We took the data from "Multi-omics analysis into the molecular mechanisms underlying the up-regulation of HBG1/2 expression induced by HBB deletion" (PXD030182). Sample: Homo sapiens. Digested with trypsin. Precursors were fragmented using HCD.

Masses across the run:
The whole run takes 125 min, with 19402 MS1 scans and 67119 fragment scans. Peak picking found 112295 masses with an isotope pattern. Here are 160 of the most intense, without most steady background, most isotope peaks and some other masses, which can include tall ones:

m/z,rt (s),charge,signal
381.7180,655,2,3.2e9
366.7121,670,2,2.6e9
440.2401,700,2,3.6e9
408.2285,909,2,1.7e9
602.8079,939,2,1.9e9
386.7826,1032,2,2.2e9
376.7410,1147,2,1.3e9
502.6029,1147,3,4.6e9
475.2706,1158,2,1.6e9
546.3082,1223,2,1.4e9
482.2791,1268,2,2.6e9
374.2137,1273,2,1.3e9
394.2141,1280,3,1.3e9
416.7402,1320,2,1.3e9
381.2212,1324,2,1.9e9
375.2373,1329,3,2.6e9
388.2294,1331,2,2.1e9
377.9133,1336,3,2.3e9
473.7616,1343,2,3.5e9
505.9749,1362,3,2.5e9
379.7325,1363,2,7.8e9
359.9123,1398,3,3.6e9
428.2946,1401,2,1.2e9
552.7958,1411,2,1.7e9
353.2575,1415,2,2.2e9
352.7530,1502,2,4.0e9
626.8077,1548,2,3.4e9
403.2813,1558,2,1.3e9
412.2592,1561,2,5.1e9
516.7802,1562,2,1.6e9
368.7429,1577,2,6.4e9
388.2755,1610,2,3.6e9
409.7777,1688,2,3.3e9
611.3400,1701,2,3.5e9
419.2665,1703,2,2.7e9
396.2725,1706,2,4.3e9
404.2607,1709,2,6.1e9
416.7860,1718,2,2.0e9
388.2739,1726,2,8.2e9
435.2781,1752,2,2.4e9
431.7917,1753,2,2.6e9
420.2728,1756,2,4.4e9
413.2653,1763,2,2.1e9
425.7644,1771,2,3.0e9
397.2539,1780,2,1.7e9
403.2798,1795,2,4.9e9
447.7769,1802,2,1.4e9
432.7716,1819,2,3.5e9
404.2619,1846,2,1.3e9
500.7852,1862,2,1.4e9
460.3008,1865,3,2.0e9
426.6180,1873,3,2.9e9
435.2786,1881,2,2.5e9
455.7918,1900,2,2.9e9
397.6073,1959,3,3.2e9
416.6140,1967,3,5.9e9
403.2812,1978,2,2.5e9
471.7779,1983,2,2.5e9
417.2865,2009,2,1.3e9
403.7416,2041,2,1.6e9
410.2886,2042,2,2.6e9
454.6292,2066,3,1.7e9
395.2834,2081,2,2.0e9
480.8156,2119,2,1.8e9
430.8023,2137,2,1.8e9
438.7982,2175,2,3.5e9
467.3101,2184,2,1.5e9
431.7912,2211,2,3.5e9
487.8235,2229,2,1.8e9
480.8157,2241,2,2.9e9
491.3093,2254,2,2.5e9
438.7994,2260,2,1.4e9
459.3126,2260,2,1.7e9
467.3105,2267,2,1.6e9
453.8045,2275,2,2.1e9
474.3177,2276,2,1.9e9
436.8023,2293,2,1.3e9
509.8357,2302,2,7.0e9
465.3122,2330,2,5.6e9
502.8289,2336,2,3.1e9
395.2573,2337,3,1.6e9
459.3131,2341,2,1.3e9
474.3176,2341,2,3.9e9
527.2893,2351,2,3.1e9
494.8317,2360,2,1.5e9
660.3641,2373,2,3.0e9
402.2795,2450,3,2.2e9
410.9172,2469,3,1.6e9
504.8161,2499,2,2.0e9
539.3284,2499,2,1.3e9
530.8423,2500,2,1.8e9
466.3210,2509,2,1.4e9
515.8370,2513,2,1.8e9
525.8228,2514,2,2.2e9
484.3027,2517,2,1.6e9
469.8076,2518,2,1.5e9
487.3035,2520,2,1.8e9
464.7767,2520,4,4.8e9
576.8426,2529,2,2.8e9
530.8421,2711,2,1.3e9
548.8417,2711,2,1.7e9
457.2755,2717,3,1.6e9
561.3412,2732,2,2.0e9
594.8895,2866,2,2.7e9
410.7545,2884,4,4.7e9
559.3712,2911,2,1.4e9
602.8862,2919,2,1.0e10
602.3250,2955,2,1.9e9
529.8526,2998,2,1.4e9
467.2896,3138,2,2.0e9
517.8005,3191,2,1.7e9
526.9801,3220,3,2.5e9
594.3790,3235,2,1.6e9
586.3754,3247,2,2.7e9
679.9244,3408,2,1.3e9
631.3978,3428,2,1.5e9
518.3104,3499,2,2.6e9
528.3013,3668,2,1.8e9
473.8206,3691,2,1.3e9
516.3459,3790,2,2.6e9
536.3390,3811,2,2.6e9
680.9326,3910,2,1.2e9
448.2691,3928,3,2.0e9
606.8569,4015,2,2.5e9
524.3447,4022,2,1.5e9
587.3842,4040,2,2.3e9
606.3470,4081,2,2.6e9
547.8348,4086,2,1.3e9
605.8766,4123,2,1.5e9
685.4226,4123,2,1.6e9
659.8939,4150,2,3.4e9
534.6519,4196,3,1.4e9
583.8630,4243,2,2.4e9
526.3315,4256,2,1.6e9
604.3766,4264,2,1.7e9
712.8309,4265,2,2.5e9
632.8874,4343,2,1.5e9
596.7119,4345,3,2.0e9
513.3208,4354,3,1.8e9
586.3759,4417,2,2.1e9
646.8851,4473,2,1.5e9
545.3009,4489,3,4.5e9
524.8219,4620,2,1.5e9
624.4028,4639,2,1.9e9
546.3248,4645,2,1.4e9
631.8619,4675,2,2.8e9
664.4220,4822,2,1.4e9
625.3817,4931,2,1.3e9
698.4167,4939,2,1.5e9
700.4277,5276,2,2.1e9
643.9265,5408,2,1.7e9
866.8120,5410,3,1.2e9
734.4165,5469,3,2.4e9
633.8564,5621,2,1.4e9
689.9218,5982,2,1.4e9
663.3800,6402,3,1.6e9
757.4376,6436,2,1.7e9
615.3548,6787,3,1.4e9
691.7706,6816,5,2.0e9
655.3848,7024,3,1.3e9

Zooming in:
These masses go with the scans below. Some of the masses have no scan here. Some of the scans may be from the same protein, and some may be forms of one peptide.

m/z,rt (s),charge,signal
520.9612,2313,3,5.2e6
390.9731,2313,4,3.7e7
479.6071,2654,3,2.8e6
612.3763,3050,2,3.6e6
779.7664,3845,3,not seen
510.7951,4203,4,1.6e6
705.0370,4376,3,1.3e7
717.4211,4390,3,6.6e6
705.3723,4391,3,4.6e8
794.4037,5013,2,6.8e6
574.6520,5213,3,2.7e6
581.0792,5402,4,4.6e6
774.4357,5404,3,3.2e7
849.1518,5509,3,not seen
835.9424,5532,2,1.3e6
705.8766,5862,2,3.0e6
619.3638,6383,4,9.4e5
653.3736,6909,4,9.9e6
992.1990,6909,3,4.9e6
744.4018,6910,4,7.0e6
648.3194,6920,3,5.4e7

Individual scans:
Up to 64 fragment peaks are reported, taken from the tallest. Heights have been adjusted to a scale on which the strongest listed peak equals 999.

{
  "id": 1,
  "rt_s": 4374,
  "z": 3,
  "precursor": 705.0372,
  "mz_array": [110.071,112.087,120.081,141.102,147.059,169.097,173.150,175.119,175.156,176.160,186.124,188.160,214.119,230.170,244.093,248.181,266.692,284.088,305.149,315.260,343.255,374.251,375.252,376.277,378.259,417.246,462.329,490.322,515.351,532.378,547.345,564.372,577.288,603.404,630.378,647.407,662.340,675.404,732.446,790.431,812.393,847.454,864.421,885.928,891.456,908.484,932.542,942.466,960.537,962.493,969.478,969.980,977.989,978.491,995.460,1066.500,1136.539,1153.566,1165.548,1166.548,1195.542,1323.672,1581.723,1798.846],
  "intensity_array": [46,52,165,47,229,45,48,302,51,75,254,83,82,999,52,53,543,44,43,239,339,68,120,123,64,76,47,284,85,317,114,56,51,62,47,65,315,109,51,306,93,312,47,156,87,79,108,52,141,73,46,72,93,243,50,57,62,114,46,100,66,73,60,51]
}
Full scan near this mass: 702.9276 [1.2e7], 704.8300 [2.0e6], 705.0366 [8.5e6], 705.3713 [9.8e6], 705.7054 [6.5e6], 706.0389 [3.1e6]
Sequences that fit:
  [+229.1629]-LFGQDGLC[+71.0371]ASC[+71.0371]DK[+229.1629]R	90%
Source protein: Rhombotin-2 (LMO2, P25791)
Interpreted peaks:
- 175.119: y1
- 532.378: y2
- 266.692: y2++
- 647.407: y3
- 908.484: y5
- 1153.566: y7
- 577.288: y7++
- 1323.672: y9
- 662.340: y9++
- 812.393: y12++
- 885.928: y13++
- 343.255: b1
- 490.322: b2
- 547.345: b3
- 675.404: b4
- 790.431: b5
- 847.454: b6
- 960.537: b7
- 1581.723: b12
- 515.351: y2-NH3
- 630.378: y3-NH3
- 891.456: y5-NH3
- 962.493: y6-NH3
- 1136.539: y7-NH3
- 315.260: a1
- 462.329: a2
- 932.542: a7
- 244.093: int(QD)
- 112.087: immonium R-NH3
- 120.081: immonium F
- 230.170: intact tag

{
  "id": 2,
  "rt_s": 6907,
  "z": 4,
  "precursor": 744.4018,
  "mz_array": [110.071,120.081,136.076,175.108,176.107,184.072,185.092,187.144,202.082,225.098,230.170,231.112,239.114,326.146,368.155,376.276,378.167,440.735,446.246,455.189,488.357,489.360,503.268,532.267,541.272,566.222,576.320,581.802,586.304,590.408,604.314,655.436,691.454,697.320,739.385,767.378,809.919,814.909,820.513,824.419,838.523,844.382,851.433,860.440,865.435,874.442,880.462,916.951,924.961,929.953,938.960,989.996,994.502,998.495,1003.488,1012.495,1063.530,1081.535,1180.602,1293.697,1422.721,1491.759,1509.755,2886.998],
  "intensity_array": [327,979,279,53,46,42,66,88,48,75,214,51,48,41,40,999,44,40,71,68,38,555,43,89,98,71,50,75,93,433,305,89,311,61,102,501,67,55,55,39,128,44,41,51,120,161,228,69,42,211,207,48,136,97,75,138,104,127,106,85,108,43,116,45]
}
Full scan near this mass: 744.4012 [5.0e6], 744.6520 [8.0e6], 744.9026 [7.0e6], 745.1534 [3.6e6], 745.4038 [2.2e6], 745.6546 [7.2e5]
Sequences that fit:
  (tmt)-SEGTYLNSVIESHTEFIFTTIK(tmt)	99%
Source protein: Isoleucine--tRNA ligase, cytoplasmic (IARS1, P41252)
Interpreted peaks:
- 376.276: y1
- 489.360: y2
- 590.408: y3
- 691.454: y4
- 838.523: y5
- 446.246: b2
- 503.268: b3
- 604.314: b4
- 767.378: b5
- 880.462: b6
- 994.502: b7
- 1081.535: b8
- 1180.602: b9
- 1293.697: b10
- 1422.721: b11
- 1509.755: b12
- 874.442: b14++
- 938.960: b15++
- 1012.495: b16++
- 820.513: y5-H2O
- 586.304: b4-H2O
- 1063.530: b8-H2O
- 1491.759: b12-H2O
- 814.909: b13-H2O++
- 865.435: b14-H2O++
- 929.953: b15-H2O++
- 1003.488: b16-H2O++
- 576.320: a4
- 739.385: a5
- 184.072: int(NS-H2O)
- 202.082: int(NS)
- 225.098: int(SH)
- 239.114: int(HT)
- 326.146: int(SHT)
- 368.155: int(HTE)
- 378.167: int(TEF)
- 455.189: int(ESHT)
- 110.071: immonium H
- 120.081: immonium F
- 136.076: immonium Y
- 230.170: intact tag

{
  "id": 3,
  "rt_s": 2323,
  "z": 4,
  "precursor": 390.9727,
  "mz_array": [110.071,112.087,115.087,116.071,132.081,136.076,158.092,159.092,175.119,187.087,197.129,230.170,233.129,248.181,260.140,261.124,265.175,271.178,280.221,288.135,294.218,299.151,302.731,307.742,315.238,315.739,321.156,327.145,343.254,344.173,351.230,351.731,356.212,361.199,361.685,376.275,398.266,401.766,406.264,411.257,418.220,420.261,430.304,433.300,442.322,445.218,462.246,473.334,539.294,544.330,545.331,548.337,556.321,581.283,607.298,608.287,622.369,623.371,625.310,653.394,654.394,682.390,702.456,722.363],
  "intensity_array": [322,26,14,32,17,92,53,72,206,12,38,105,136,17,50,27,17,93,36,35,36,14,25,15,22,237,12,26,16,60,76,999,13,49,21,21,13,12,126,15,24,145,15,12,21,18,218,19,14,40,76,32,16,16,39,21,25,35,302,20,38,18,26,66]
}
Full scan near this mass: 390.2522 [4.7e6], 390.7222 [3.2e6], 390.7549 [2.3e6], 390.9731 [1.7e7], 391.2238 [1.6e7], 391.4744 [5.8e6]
Sequences that fit:
  (tmt)-K(tmt)DHPYTWR	99%
Source protein: Protein phosphatase methylesterase 1 (PPME1, Q9Y570)
Interpreted peaks:
- 175.119: y1
- 361.199: y2
- 462.246: y3
- 625.310: y4
- 722.363: y5
- 361.685: y5++
- 294.218: b1++
- 702.456: b2
- 351.731: b2++
- 420.261: b3++
- 158.092: y1-NH3
- 344.173: y2-NH3
- 445.218: y3-NH3
- 607.298: y4-H2O
- 608.287: y4-NH3
- 411.257: b3-H2O++
- 233.129: int(PY-CO)
- 260.140: int(TW-CO)
- 261.124: int(PY)
- 288.135: int(TW)
- 110.071: immonium H
- 112.087: immonium R-NH3
- 136.076: immonium Y
- 159.092: immonium W
- 230.170: intact tag

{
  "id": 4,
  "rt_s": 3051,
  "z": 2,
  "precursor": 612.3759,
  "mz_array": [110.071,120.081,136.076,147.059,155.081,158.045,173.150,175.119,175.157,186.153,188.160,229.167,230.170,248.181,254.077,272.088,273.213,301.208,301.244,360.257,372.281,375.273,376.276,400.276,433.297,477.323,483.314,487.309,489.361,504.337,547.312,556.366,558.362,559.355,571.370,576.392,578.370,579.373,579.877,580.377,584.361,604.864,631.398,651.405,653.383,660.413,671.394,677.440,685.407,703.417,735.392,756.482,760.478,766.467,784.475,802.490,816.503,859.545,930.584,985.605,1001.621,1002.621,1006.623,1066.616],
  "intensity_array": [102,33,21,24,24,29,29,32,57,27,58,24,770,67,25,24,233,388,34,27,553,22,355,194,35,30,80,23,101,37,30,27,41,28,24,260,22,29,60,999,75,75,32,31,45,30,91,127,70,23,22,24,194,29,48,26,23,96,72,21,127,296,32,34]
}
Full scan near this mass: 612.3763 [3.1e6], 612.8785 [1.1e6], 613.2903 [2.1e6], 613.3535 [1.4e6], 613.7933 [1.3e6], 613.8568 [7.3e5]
Sequences that fit:
  (tmt)-AVM(ox)TSIK(tmt)	99%
Source protein: Isoleucine--tRNA ligase, cytoplasmic (IARS1, P41252)
Interpreted peaks:
- 376.276: y1
- 489.361: y2
- 576.392: y3
- 677.440: y4
- 301.208: b1
- 400.276: b2
- 547.312: b3
- 735.392: b5
- 660.413: y4-NH3
- 760.478: y5-CH4SO
- 859.545: y6-CH4SO
- 483.314: b3-CH4SO
- 584.361: b4-CH4SO
- 671.394: b5-CH4SO
- 784.475: b6-CH4SO
- 273.213: a1
- 372.281: a2
- 580.377: prec-CH4SO++
- 230.170: intact tag

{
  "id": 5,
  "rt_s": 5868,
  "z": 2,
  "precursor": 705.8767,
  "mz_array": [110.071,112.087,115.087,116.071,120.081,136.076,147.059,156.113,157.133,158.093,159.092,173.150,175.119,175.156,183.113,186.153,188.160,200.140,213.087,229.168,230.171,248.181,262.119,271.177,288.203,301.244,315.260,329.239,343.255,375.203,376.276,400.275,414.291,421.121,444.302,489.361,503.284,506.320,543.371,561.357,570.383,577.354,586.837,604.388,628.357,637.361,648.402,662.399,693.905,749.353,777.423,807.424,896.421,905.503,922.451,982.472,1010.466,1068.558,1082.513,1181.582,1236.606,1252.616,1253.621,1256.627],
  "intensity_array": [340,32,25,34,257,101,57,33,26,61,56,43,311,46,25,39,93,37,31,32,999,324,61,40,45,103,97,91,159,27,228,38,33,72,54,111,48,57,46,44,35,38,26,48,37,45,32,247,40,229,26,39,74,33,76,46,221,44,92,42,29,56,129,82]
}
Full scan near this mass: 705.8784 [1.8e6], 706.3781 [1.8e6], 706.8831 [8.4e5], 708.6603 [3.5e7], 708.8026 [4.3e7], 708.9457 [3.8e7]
Sequences that fit:
  [+229.1629]-VC[+71.0371]MDFNIIR	90%
Source protein: Isoleucine--tRNA ligase, cytoplasmic (IARS1, P41252)
Interpreted peaks:
- 175.119: y1
- 288.203: y2
- 662.399: y5
- 777.423: y6
- 1082.513: y8
- 329.239: b1
- 503.284: b2
- 749.353: b4
- 896.421: b5
- 1010.466: b6
- 158.093: y1-NH3
- 271.177: y2-NH3
- 301.244: a1
- 982.472: a6
- 375.203: int(FNI)
- 421.121: int(C[+71.0371]MD)
- 112.087: immonium R-NH3
- 120.081: immonium F
- 230.171: intact tag

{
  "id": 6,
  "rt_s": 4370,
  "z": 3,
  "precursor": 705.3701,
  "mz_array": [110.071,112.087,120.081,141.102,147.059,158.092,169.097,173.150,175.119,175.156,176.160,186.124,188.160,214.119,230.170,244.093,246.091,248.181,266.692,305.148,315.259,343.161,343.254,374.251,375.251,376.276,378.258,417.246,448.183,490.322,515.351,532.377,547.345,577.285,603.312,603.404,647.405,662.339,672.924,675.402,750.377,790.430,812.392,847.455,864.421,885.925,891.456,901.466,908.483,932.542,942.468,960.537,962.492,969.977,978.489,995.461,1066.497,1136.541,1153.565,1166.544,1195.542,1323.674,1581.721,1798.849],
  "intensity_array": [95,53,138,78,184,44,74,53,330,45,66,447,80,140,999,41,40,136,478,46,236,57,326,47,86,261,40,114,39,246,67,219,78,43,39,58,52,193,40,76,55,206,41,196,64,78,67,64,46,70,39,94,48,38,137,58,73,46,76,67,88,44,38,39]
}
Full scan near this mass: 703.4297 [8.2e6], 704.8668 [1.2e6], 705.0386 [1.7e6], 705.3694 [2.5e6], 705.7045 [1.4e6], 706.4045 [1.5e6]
Sequences that fit:
  [+229.1629]-LFGQDGLC[+71.0371]ASC[+71.0371]DK[+229.1629]R picked at isotope +1	90%
Source protein: Rhombotin-2 (LMO2, P25791)
Interpreted peaks:
- 175.119: y1
- 532.377: y2
- 266.692: y2++
- 647.405: y3
- 908.483: y5
- 1153.565: y7
- 577.285: y7++
- 1323.674: y9
- 662.339: y9++
- 812.392: y12++
- 885.925: y13++
- 343.254: b1
- 490.322: b2
- 547.345: b3
- 675.402: b4
- 790.430: b5
- 847.455: b6
- 960.537: b7
- 1581.721: b12
- 158.092: y1-NH3
- 515.351: y2-NH3
- 891.456: y5-NH3
- 962.492: y6-NH3
- 1136.541: y7-NH3
- 315.259: a1
- 932.542: a7
- 244.093: int(QD)
- 246.091: int(C[+71.0371]A)
- 448.183: int(FGQD)
- 112.087: immonium R-NH3
- 120.081: immonium F
- 230.170: intact tag

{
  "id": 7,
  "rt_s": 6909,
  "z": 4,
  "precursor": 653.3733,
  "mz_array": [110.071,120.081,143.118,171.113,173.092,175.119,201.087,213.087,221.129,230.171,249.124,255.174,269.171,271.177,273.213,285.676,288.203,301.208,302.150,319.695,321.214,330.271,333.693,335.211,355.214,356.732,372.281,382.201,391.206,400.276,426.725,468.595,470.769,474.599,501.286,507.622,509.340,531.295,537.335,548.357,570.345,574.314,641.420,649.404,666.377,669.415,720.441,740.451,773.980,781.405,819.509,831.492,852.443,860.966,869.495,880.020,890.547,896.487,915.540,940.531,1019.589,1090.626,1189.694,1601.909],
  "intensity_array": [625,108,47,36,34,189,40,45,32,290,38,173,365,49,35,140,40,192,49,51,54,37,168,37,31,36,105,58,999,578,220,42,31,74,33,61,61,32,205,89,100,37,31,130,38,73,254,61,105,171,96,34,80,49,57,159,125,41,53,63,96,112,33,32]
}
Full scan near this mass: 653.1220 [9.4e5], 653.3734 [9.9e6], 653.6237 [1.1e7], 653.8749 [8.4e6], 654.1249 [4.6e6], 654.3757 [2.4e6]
Sequences that fit:
  (tmt)-AVHEDAPDK(tmt)VAEAVATFLIR	99%
Source protein: Protein phosphatase methylesterase 1 (PPME1, Q9Y570)
Interpreted peaks:
- 175.119: y1
- 288.203: y2
- 548.357: y4
- 649.404: y5
- 720.441: y6
- 819.509: y7
- 890.547: y8
- 1019.589: y9
- 1090.626: y10
- 1189.694: y11
- 773.980: y12++
- 831.492: y13++
- 880.020: y14++
- 915.540: y15++
- 301.208: b1
- 400.276: b2
- 537.335: b3
- 269.171: b3++
- 666.377: b4
- 333.693: b4++
- 781.405: b5
- 391.206: b5++
- 852.443: b6
- 426.725: b6++
- 474.599: b9+++
- 507.622: b10+++
- 531.295: b11+++
- 860.966: b12++
- 574.314: b12+++
- 896.487: b13++
- 271.177: y2-NH3
- 382.201: b5-H2O++
- 273.213: a1
- 372.281: a2
- 509.340: a3
- 143.118: int(VA-CO)
- 171.113: int(VA)
- 173.092: int(AT)
- 201.087: int(AE)
- 213.087: int(PD)
- 221.129: int(TF-CO)
- 249.124: int(TF)
- 570.345: int(PDK(tmt))
- 669.415: int(PDK(tmt)V)
- 740.451: int(PDK(tmt)VA)
- 869.495: int(PDK(tmt)VAE)
- 110.071: immonium H
- 120.081: immonium F
- 230.171: intact tag

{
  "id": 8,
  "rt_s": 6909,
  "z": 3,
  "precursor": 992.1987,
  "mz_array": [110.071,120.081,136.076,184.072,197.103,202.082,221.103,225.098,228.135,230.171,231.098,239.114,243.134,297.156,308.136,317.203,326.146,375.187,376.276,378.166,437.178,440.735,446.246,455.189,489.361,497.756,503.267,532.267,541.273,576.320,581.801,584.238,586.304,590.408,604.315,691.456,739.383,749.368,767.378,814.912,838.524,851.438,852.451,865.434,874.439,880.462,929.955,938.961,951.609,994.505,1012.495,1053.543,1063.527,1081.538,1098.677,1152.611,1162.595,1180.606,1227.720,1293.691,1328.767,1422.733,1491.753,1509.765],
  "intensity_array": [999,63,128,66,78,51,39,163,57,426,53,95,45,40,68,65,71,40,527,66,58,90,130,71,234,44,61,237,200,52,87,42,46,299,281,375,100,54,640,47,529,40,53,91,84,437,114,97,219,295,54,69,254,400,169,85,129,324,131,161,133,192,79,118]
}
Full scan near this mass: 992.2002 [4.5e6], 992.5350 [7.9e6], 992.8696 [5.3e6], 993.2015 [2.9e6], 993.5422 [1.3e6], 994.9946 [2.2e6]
Same neutral mass as scan 2, at another charge and at about the same time. Recurring here: scan 2's b14++, b15++, b16++, y1, y2, y3, y4 and y5.
Sequences that fit:
  (tmt)-SEGTYLNSVIESHTEFIFTTIK(tmt)	99%
Source protein: Isoleucine--tRNA ligase, cytoplasmic (IARS1, P41252)
Interpreted peaks:
- 376.276: y1
- 489.361: y2
- 590.408: y3
- 691.456: y4
- 838.524: y5
- 951.609: y6
- 1098.677: y7
- 1227.720: y8
- 1328.767: y9
- 317.203: b1
- 446.246: b2
- 503.267: b3
- 604.315: b4
- 767.378: b5
- 880.462: b6
- 994.505: b7
- 1081.538: b8
- 1180.606: b9
- 1293.691: b10
- 1422.733: b11
- 1509.765: b12
- 874.439: b14++
- 938.961: b15++
- 1012.495: b16++
- 586.304: b4-H2O
- 749.368: b5-H2O
- 1063.527: b8-H2O
- 1162.595: b9-H2O
- 1491.753: b12-H2O
- 814.912: b13-H2O++
- 865.434: b14-H2O++
- 929.955: b15-H2O++
- 576.320: a4
- 739.383: a5
- 1053.543: a8
- 1152.611: a9
- 184.072: int(NS-H2O)
- 197.103: int(SH-CO)
- 202.082: int(NS)
- 221.103: int(HT-H2O)
- 225.098: int(SH)
- 228.135: int(LN)
- 231.098: int(TE)
- 239.114: int(HT)
- 243.134: int(IE)
- 308.136: int(SHT-H2O)
- 326.146: int(SHT)
- 378.166: int(TEF)
- 455.189: int(ESHT)
- 110.071: immonium H
- 120.081: immonium F
- 136.076: immonium Y
- 230.171: intact tag

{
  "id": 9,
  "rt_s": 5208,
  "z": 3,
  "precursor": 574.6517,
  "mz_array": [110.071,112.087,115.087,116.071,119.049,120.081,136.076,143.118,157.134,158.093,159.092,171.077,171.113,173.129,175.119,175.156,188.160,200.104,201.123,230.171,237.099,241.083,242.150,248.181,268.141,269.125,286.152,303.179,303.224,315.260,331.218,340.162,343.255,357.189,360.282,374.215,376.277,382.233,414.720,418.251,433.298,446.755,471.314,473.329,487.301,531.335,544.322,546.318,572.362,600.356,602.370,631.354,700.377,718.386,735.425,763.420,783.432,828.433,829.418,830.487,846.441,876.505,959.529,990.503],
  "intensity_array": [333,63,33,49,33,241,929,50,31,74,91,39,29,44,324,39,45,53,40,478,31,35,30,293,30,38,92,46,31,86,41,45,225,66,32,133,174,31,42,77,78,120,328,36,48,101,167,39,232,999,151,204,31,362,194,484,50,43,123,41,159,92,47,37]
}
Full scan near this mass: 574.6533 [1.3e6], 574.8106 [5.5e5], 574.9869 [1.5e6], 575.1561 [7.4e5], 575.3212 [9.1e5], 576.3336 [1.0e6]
Sequences that fit:
  (tmt)-IQEYLQSSGLAQR	99%
Source protein: Huntingtin (HTT, P42858)
Interpreted peaks:
- 175.119: y1
- 303.179: y2
- 374.215: y3
- 487.301: y4
- 544.322: y5
- 631.354: y6
- 718.386: y7
- 846.441: y8
- 959.529: y9
- 343.255: b1
- 471.314: b2
- 600.356: b3
- 763.420: b4
- 876.505: b5
- 158.093: y1-NH3
- 286.152: y2-NH3
- 357.189: y3-NH3
- 700.377: y7-H2O
- 828.433: y8-H2O
- 829.418: y8-NH3
- 414.720: y8-H2O++
- 315.260: a1
- 572.362: a3
- 735.425: a4
- 143.118: int(GL-CO)
- 171.113: int(GL)
- 200.104: int(AQ)
- 242.150: int(LQ)
- 112.087: immonium R-NH3
- 136.076: immonium Y
- 230.171: intact tag

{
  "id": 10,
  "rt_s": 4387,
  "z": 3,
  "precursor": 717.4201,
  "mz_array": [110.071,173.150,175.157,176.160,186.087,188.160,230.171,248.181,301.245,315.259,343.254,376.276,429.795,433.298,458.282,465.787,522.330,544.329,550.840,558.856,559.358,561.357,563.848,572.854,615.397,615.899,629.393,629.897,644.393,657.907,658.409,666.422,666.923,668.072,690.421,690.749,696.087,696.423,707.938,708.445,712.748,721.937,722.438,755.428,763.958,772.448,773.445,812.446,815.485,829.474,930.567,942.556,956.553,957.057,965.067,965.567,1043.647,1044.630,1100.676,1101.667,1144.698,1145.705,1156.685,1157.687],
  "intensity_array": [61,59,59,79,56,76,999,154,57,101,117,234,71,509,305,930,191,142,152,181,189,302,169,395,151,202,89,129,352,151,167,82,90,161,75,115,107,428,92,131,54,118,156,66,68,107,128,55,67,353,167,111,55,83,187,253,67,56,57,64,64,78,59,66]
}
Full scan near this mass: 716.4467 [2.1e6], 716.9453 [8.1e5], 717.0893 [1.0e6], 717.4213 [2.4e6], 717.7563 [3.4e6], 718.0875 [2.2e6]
Sequences that fit:
  (tmt)-LDK(tmt)DLTIGQM(ox)QGK(tmt)	99%
Source protein: Protein phosphatase methylesterase 1 (PPME1, Q9Y570)
Interpreted peaks:
- 376.276: y1
- 433.298: y2
- 561.357: y3
- 343.254: b1
- 458.282: b2
- 930.567: b4
- 465.787: b4++
- 1043.647: b5
- 522.330: b5++
- 1144.698: b6
- 572.854: b6++
- 629.393: b7++
- 657.907: b8++
- 721.937: b9++
- 544.329: y3-NH3
- 644.393: y4-CH4SO
- 772.448: y5-CH4SO
- 829.474: y6-CH4SO
- 942.556: y7-CH4SO
- 1156.685: y9-CH4SO
- 563.848: b6-H2O++
- 315.259: a1
- 696.087: prec-CH4SO+++
- 230.171: intact tag
- 629.897: b7++ iso1
- 658.409: b8++ iso1
- 722.438: b9++ iso1
- 1145.705: b6 iso1
- 1157.687: y9-CH4SO iso1

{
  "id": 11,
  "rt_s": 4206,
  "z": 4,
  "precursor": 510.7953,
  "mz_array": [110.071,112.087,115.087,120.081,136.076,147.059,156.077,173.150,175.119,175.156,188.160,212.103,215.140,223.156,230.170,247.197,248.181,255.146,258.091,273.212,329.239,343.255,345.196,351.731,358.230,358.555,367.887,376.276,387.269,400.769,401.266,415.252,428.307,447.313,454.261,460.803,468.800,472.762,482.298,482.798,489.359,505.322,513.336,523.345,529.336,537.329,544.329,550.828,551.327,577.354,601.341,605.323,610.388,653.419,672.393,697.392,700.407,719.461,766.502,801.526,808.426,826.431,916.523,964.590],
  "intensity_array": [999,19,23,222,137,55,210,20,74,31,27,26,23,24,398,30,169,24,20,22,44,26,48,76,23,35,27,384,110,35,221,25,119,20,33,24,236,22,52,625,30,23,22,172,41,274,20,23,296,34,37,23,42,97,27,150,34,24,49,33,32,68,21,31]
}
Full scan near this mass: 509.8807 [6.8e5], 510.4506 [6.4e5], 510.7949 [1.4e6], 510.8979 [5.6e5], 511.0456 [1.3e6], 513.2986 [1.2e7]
Sequences that fit:
  [+229.1629]-DK[+229.1629]VYHLEC[+71.0371]FK[+229.1629]	90%
Source protein: Rhombotin-2 (LMO2, P25791)
Interpreted peaks:
- 376.276: y1
- 523.345: y2
- 697.392: y3
- 826.431: y4
- 345.196: b1
- 351.731: b2++
- 801.526: b3
- 401.266: b3++
- 964.590: b4
- 482.798: b4++
- 551.327: b5++
- 367.887: b5+++
- 672.393: b7++
- 808.426: y4-H2O
- 110.071: immonium H
- 120.081: immonium F
- 136.076: immonium Y
- 230.170: intact tag

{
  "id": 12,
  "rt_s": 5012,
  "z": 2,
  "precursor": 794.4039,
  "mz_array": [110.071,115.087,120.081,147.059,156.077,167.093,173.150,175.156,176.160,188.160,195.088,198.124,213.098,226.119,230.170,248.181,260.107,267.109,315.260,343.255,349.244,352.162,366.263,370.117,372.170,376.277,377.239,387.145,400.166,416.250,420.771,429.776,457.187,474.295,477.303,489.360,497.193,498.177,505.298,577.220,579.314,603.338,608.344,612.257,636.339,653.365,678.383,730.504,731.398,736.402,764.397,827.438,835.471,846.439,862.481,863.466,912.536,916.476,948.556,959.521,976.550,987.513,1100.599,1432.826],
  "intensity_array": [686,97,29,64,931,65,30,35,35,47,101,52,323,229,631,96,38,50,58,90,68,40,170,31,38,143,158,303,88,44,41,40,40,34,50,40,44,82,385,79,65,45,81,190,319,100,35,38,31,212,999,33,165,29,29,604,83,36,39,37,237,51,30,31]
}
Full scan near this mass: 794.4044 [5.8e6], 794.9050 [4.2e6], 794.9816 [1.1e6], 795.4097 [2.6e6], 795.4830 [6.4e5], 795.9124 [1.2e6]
Sequences that fit:
  [+229.1629]-FQMQVLPQC[+71.0371]GH	90%
Source protein: Protein phosphatase methylesterase 1 (PPME1, Q9Y570)
Interpreted peaks:
- 156.077: y1
- 213.098: y2
- 387.145: y3
- 612.257: y5
- 377.239: b1
- 505.298: b2
- 636.339: b3
- 764.397: b4
- 863.466: b5
- 976.550: b6
- 195.088: y2-H2O
- 497.193: y4-H2O
- 498.177: y4-NH3
- 846.439: b5-NH3
- 959.521: b6-NH3
- 349.244: a1
- 477.303: a2
- 608.344: a3
- 736.402: a4
- 835.471: a5
- 948.556: a6
- 198.124: int(PQ-CO)
- 226.119: int(PQ)
- 260.107: int(QM)
- 400.166: int(PQC[+71.0371])
- 457.187: int(PQC[+71.0371]G)
- 110.071: immonium H
- 120.081: immonium F
- 230.170: intact tag

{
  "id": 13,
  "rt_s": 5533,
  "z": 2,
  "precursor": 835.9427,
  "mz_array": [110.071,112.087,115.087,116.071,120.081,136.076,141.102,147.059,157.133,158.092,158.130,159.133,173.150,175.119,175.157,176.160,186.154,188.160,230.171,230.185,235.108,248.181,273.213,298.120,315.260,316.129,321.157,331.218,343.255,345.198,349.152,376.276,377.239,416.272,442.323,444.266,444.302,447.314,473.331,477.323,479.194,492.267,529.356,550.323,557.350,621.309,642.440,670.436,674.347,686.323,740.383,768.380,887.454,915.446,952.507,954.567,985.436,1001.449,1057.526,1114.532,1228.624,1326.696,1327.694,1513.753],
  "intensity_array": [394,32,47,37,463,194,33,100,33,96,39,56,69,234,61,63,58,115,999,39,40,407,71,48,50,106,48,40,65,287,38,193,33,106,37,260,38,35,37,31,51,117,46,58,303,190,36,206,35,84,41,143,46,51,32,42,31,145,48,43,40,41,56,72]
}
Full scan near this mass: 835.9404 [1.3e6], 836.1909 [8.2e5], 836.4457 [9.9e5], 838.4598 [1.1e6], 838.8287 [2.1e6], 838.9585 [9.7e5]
Sequences that fit:
  (tmt)-DVLLPW(diox)YNAYR	85%
Source protein: Isoleucine--tRNA ligase, cytoplasmic (IARS1, P41252)
Interpreted peaks:
- 175.119: y1
- 686.323: y5
- 1001.449: y7
- 1114.532: y8
- 1326.696: y10
- 345.198: b1
- 444.266: b2
- 557.350: b3
- 670.436: b4
- 158.092: y1-NH3
- 321.157: y2-NH3
- 416.272: a2
- 529.356: a3
- 642.440: a4
- 349.152: int(YNA)
- 479.194: int(PW(diox)Y)
- 112.087: immonium R-NH3
- 136.076: immonium Y
- 230.171: intact tag
- 1327.694: y10 iso1

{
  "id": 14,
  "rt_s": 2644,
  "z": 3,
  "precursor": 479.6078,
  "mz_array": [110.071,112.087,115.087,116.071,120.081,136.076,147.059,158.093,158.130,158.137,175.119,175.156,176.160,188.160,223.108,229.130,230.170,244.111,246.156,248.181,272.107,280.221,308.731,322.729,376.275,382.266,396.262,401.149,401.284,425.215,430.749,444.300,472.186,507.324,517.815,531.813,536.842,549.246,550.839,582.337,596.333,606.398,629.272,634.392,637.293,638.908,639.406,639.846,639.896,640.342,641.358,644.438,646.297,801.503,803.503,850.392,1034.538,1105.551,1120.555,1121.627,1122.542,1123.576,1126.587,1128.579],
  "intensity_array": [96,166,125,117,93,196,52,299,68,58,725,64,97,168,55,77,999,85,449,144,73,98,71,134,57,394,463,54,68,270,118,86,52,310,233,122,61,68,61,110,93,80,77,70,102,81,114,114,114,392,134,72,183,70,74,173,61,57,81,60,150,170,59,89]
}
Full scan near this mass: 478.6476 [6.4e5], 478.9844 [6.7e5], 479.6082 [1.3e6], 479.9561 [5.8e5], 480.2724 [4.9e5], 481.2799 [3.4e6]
Sequences that fit:
  [+229.1629]-K[+229.1629]GFPC[+71.0371]EAR	90%
Source protein: Huntingtin (HTT, P42858)
Interpreted peaks:
- 175.119: y1
- 246.156: y2
- 549.246: y4
- 646.297: y5
- 850.392: y7
- 322.729: b2++
- 396.262: b3++
- 531.813: b5++
- 596.333: b6++
- 158.093: y1-NH3
- 229.130: y2-NH3
- 629.272: y5-NH3
- 401.149: int(PC[+71.0371]E)
- 472.186: int(PC[+71.0371]EA)
- 112.087: immonium R-NH3
- 120.081: immonium F
- 230.170: intact tag

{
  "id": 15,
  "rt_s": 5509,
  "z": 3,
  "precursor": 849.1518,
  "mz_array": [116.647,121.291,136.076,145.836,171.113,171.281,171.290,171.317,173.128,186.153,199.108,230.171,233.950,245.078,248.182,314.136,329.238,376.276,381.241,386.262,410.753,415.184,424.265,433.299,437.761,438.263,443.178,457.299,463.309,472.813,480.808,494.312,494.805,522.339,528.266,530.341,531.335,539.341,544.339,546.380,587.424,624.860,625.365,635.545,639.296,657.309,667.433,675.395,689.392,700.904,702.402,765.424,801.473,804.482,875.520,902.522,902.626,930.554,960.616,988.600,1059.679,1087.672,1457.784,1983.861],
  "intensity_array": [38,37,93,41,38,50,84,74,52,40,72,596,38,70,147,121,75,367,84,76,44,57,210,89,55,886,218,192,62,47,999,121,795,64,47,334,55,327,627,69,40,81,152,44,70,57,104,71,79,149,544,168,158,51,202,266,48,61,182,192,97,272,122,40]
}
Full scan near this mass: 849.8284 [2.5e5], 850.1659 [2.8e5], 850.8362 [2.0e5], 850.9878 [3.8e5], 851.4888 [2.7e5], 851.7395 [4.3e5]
Sequences that fit:
  [+229.1629]-K[+229.1629]C[+71.0371]NLVPTDEITVYYK[+229.1629] picked at isotope +1	90%
Source protein: Isoleucine--tRNA ligase, cytoplasmic (IARS1, P41252)
Interpreted peaks:
- 376.276: y1
- 539.341: y2
- 702.402: y3
- 801.473: y4
- 902.522: y5
- 1457.784: y10
- 587.424: b1
- 381.241: b2++
- 875.520: b3
- 438.263: b3++
- 988.600: b4
- 494.805: b4++
- 1087.672: b5
- 544.339: b5++
- 700.904: b8++
- 765.424: b9++
- 1059.679: a5
- 171.113: int(PT-CO)
- 199.108: int(PT)
- 245.078: int(DE)
- 314.136: int(PTD)
- 443.178: int(PTDE)
- 657.309: int(PTDEIT)
- 136.076: immonium Y
- 230.171: intact tag

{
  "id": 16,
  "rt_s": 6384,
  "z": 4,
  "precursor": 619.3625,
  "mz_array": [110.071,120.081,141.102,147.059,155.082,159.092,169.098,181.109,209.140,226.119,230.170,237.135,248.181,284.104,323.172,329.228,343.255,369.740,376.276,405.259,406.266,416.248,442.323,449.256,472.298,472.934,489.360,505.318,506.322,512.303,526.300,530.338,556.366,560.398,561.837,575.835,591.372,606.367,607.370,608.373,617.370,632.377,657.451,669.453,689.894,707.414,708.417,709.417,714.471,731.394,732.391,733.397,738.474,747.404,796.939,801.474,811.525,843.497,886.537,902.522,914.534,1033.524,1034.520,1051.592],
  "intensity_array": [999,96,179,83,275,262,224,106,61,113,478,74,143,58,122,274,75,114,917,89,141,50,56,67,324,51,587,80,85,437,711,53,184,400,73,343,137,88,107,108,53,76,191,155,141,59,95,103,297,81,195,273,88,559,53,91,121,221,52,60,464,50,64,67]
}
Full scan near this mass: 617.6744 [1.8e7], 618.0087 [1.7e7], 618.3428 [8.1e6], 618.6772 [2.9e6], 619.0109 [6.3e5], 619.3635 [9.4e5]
Sequences that fit:
  [+229.1629]-VINIC[+71.0371]AHVLDDVAPGPAIK[+229.1629]	90%
Source protein: Huntingtin (HTT, P42858)
Interpreted peaks:
- 376.276: y1
- 489.360: y2
- 560.398: y3
- 657.451: y4
- 329.228: y4++
- 714.471: y5
- 811.525: y6
- 406.266: y6++
- 442.323: b2
- 556.366: b3
- 669.453: b4
- 843.497: b5
- 914.534: b6
- 1051.592: b7
- 526.300: b7++
- 575.835: b8++
- 632.377: b9++
- 689.894: b10++
- 747.404: b11++
- 796.939: b12++
- 886.537: a6
- 141.102: int(AP-CO)
- 155.082: int(PG)
- 169.098: int(AP)
- 209.140: int(HV-CO)
- 226.119: int(APG)
- 237.135: int(HV)
- 323.172: int(APGP)
- 110.071: immonium H
- 230.170: intact tag

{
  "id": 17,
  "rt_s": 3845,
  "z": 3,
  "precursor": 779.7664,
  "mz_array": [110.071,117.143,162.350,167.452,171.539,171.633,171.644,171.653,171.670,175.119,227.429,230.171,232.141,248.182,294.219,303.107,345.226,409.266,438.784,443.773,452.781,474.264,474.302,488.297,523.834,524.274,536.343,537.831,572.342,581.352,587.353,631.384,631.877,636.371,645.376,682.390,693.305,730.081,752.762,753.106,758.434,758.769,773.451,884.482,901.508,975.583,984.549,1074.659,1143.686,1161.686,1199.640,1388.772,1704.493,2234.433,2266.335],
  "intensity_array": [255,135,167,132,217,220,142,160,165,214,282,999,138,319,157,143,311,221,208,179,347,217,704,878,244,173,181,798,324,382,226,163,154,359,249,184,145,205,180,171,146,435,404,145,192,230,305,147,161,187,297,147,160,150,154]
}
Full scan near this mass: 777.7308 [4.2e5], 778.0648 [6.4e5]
Sequences that fit:
  (tmt)-K(tmt)TESAVSQM(ox)QSVIELGR	99%
Source protein: Isoleucine--tRNA ligase, cytoplasmic (IARS1, P41252)
Interpreted peaks:
- 175.119: y1
- 232.141: y2
- 345.226: y3
- 474.264: y4
- 587.353: y5
- 773.451: y7
- 901.508: y8
- 294.219: b1++
- 409.266: b3++
- 452.781: b4++
- 975.583: b5
- 488.297: b5++
- 1074.659: b6
- 537.831: b6++
- 1161.686: b7
- 581.352: b7++
- 645.376: b8++
- 884.482: y8-NH3
- 984.549: y9-CH4SO
- 1199.640: y11-CH4SO
- 443.773: b4-H2O++
- 1143.686: b7-H2O
- 572.342: b7-H2O++
- 636.371: b8-H2O++
- 758.434: prec-CH4SO+++
- 230.171: intact tag

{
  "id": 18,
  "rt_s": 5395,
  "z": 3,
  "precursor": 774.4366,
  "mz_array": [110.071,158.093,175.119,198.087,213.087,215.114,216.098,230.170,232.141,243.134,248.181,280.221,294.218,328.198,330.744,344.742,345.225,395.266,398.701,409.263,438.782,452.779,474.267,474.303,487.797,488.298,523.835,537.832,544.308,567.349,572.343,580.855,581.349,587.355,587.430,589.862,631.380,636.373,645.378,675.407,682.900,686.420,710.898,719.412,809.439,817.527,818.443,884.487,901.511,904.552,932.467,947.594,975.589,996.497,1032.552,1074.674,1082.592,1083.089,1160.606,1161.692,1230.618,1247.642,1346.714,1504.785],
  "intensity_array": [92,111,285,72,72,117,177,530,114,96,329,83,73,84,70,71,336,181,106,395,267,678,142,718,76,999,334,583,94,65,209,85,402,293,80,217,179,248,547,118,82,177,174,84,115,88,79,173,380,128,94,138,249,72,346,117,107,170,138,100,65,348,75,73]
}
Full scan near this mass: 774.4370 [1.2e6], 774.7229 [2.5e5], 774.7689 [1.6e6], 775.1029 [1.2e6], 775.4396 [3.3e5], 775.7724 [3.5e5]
Against scan 17, this peptide measures about 15.99 Da lighter. The peaks in common include scan 17's b7++, b8++, y1, y2, y3, y4, y5 and y8.
Sequences that fit:
  (tmt)-K(tmt)TESAVSQMQSVIELGR	99%
Source protein: Isoleucine--tRNA ligase, cytoplasmic (IARS1, P41252)
Interpreted peaks:
- 175.119: y1
- 232.141: y2
- 345.225: y3
- 474.267: y4
- 587.355: y5
- 686.420: y6
- 901.511: y8
- 1032.552: y9
- 1160.606: y10
- 1247.642: y11
- 1346.714: y12
- 1504.785: y14
- 587.430: b1
- 294.218: b1++
- 344.742: b2++
- 817.527: b3
- 409.263: b3++
- 904.552: b4
- 452.779: b4++
- 975.589: b5
- 488.298: b5++
- 537.832: b6++
- 1161.692: b7
- 581.349: b7++
- 645.378: b8++
- 710.898: b9++
- 818.443: b11++
- 158.093: y1-NH3
- 215.114: y2-NH3
- 328.198: y3-NH3
- 884.487: y8-NH3
- 1230.618: y11-NH3
- 572.343: b7-H2O++
- 636.373: b8-H2O++
- 809.439: b11-H2O++
- 947.594: a5
- 198.087: int(SQ-H2O)
- 216.098: int(SQ)
- 243.134: int(IE)
- 230.170: intact tag

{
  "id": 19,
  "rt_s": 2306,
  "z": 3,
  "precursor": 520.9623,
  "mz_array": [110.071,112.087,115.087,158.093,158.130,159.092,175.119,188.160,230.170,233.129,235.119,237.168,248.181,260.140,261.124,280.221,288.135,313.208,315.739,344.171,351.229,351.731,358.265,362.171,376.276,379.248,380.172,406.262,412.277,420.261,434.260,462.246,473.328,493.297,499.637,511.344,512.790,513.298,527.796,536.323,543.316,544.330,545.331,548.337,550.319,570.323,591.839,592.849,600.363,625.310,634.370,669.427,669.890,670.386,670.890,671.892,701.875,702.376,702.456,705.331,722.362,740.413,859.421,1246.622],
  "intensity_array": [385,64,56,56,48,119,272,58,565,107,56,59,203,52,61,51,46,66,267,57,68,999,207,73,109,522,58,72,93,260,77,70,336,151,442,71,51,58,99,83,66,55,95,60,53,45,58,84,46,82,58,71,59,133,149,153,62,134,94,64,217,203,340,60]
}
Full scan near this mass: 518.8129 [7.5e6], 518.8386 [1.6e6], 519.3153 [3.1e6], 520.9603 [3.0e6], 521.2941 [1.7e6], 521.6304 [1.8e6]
Same neutral mass as scan 3, in a different charge state and at about the same time. Recurring here: that scan's b2, b2++, b3++, y1, y3, y4 and y5.
Sequences that fit:
  (tmt)-K(tmt)DHPYTWR	99%
Source protein: Protein phosphatase methylesterase 1 (PPME1, Q9Y570)
Interpreted peaks:
- 175.119: y1
- 462.246: y3
- 625.310: y4
- 722.362: y5
- 859.421: y6
- 702.456: b2
- 351.731: b2++
- 420.261: b3++
- 550.319: b5++
- 158.093: y1-NH3
- 344.171: y2-NH3
- 705.331: y5-NH3
- 591.839: b6-H2O++
- 362.171: int(PYT)
- 110.071: immonium H
- 112.087: immonium R-NH3
- 159.092: immonium W
- 230.170: intact tag

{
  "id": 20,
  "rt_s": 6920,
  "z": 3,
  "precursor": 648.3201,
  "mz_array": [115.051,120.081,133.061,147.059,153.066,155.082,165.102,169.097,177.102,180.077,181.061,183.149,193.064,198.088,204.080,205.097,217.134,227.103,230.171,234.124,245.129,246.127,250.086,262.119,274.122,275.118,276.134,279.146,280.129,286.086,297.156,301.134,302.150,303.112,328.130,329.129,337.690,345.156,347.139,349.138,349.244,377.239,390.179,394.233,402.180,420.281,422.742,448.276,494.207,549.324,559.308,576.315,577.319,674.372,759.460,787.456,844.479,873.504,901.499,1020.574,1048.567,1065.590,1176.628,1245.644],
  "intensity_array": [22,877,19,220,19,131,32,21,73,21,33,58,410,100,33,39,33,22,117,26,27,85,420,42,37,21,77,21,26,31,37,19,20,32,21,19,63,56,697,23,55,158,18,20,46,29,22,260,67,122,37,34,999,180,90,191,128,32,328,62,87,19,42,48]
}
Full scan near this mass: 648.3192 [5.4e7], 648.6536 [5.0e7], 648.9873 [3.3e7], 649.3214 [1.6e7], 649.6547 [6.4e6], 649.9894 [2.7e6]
Sequences that fit:
  [+229.1629]-FAEPIGGFQC[+71.0371]VFPGC[+71.0371]	90%
Source protein: Protein phosphatase methylesterase 1 (PPME1, Q9Y570)
Interpreted peaks:
- 193.064: y1
- 250.086: y2
- 347.139: y3
- 494.207: y4
- 377.239: b1
- 448.276: b2
- 577.319: b3
- 674.372: b4
- 787.456: b5
- 844.479: b6
- 901.499: b7
- 1048.567: b8
- 1176.628: b9
- 329.129: y3-H2O
- 559.308: b3-H2O
- 349.244: a1
- 420.281: a2
- 549.324: a3
- 759.460: a5
- 873.504: a7
- 1020.574: a8
- 115.051: int(GG)
- 155.082: int(PG)
- 177.102: int(GF-CO)
- 205.097: int(GF)
- 217.134: int(FP-CO)
- 227.103: int(EP)
- 245.129: int(FP)
- 246.127: int(C[+71.0371]V-CO)
- 262.119: int(GGF)
- 274.122: int(C[+71.0371]V)
- 275.118: int(QC[+71.0371]-CO)
- 276.134: int(FQ)
- 302.150: int(FPG)
- 303.112: int(QC[+71.0371])
- 390.179: int(GGFQ)
- 402.180: int(QC[+71.0371]V)
- 120.081: immonium F
- 230.171: intact tag

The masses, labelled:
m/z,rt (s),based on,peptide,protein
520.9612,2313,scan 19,(tmt)-K(tmt)DHPYTWR,PPME1
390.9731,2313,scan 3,(tmt)-K(tmt)DHPYTWR,PPME1
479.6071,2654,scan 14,[+229.1629]-K[+229.1629]GFPC[+71.0371]EAR,HTT
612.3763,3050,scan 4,(tmt)-AVM(ox)TSIK(tmt),IARS1
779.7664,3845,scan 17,(tmt)-K(tmt)TESAVSQM(ox)QSVIELGR,IARS1
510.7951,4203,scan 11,[+229.1629]-DK[+229.1629]VYHLEC[+71.0371]FK[+229.1629],LMO2
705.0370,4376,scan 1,[+229.1629]-LFGQDGLC[+71.0371]ASC[+71.0371]DK[+229.1629]R,LMO2
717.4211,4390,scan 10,(tmt)-LDK(tmt)DLTIGQM(ox)QGK(tmt),PPME1
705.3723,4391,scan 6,[+229.1629]-LFGQDGLC[+71.0371]ASC[+71.0371]DK[+229.1629]R picked at isotope +1,LMO2
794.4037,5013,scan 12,[+229.1629]-FQMQVLPQC[+71.0371]GH,PPME1
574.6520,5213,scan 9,(tmt)-IQEYLQSSGLAQR,HTT
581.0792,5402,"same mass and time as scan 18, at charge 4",(tmt)-K(tmt)TESAVSQMQSVIELGR,IARS1
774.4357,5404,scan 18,(tmt)-K(tmt)TESAVSQMQSVIELGR,IARS1
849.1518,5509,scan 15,[+229.1629]-K[+229.1629]C[+71.0371]NLVPTDEITVYYK[+229.1629] picked at isotope +1,IARS1
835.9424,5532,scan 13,(tmt)-DVLLPW(diox)YNAYR,IARS1
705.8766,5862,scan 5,[+229.1629]-VC[+71.0371]MDFNIIR,IARS1
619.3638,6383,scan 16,[+229.1629]-VINIC[+71.0371]AHVLDDVAPGPAIK[+229.1629],HTT
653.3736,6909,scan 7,(tmt)-AVHEDAPDK(tmt)VAEAVATFLIR,PPME1
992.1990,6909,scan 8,(tmt)-SEGTYLNSVIESHTEFIFTTIK(tmt),IARS1
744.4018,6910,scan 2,(tmt)-SEGTYLNSVIESHTEFIFTTIK(tmt),IARS1
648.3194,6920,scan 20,[+229.1629]-FAEPIGGFQC[+71.0371]VFPGC[+71.0371],PPME1

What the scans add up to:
- Scans 1, 6 and 11: 2 peptides of Rhombotin-2 (LMO2, P25791). These scans cover residues 87-100 and 112-121 of its 158 residues.
- Scans 2, 4, 5, 8, 13, 15, 17 and 18: 6 peptides of Isoleucine--tRNA ligase, cytoplasmic (IARS1, P41252). These scans cover residues 335-343, 651-661, 817-833, 911-917, 1000-1014 and 1017-1038 of its 1262 residues.
- Scans 3, 7, 10, 12, 19 and 20: 5 peptides of Protein phosphatase methylesterase 1 (PPME1, Q9Y570). These scans cover residues 281-288, 326-369 and 372-386 of its 386 residues.
- Scans 9, 14 and 16: 3 peptides of Huntingtin (HTT, P42858). These scans cover residues 1148-1166, 2039-2051 and 2967-2974 of its 3142 residues.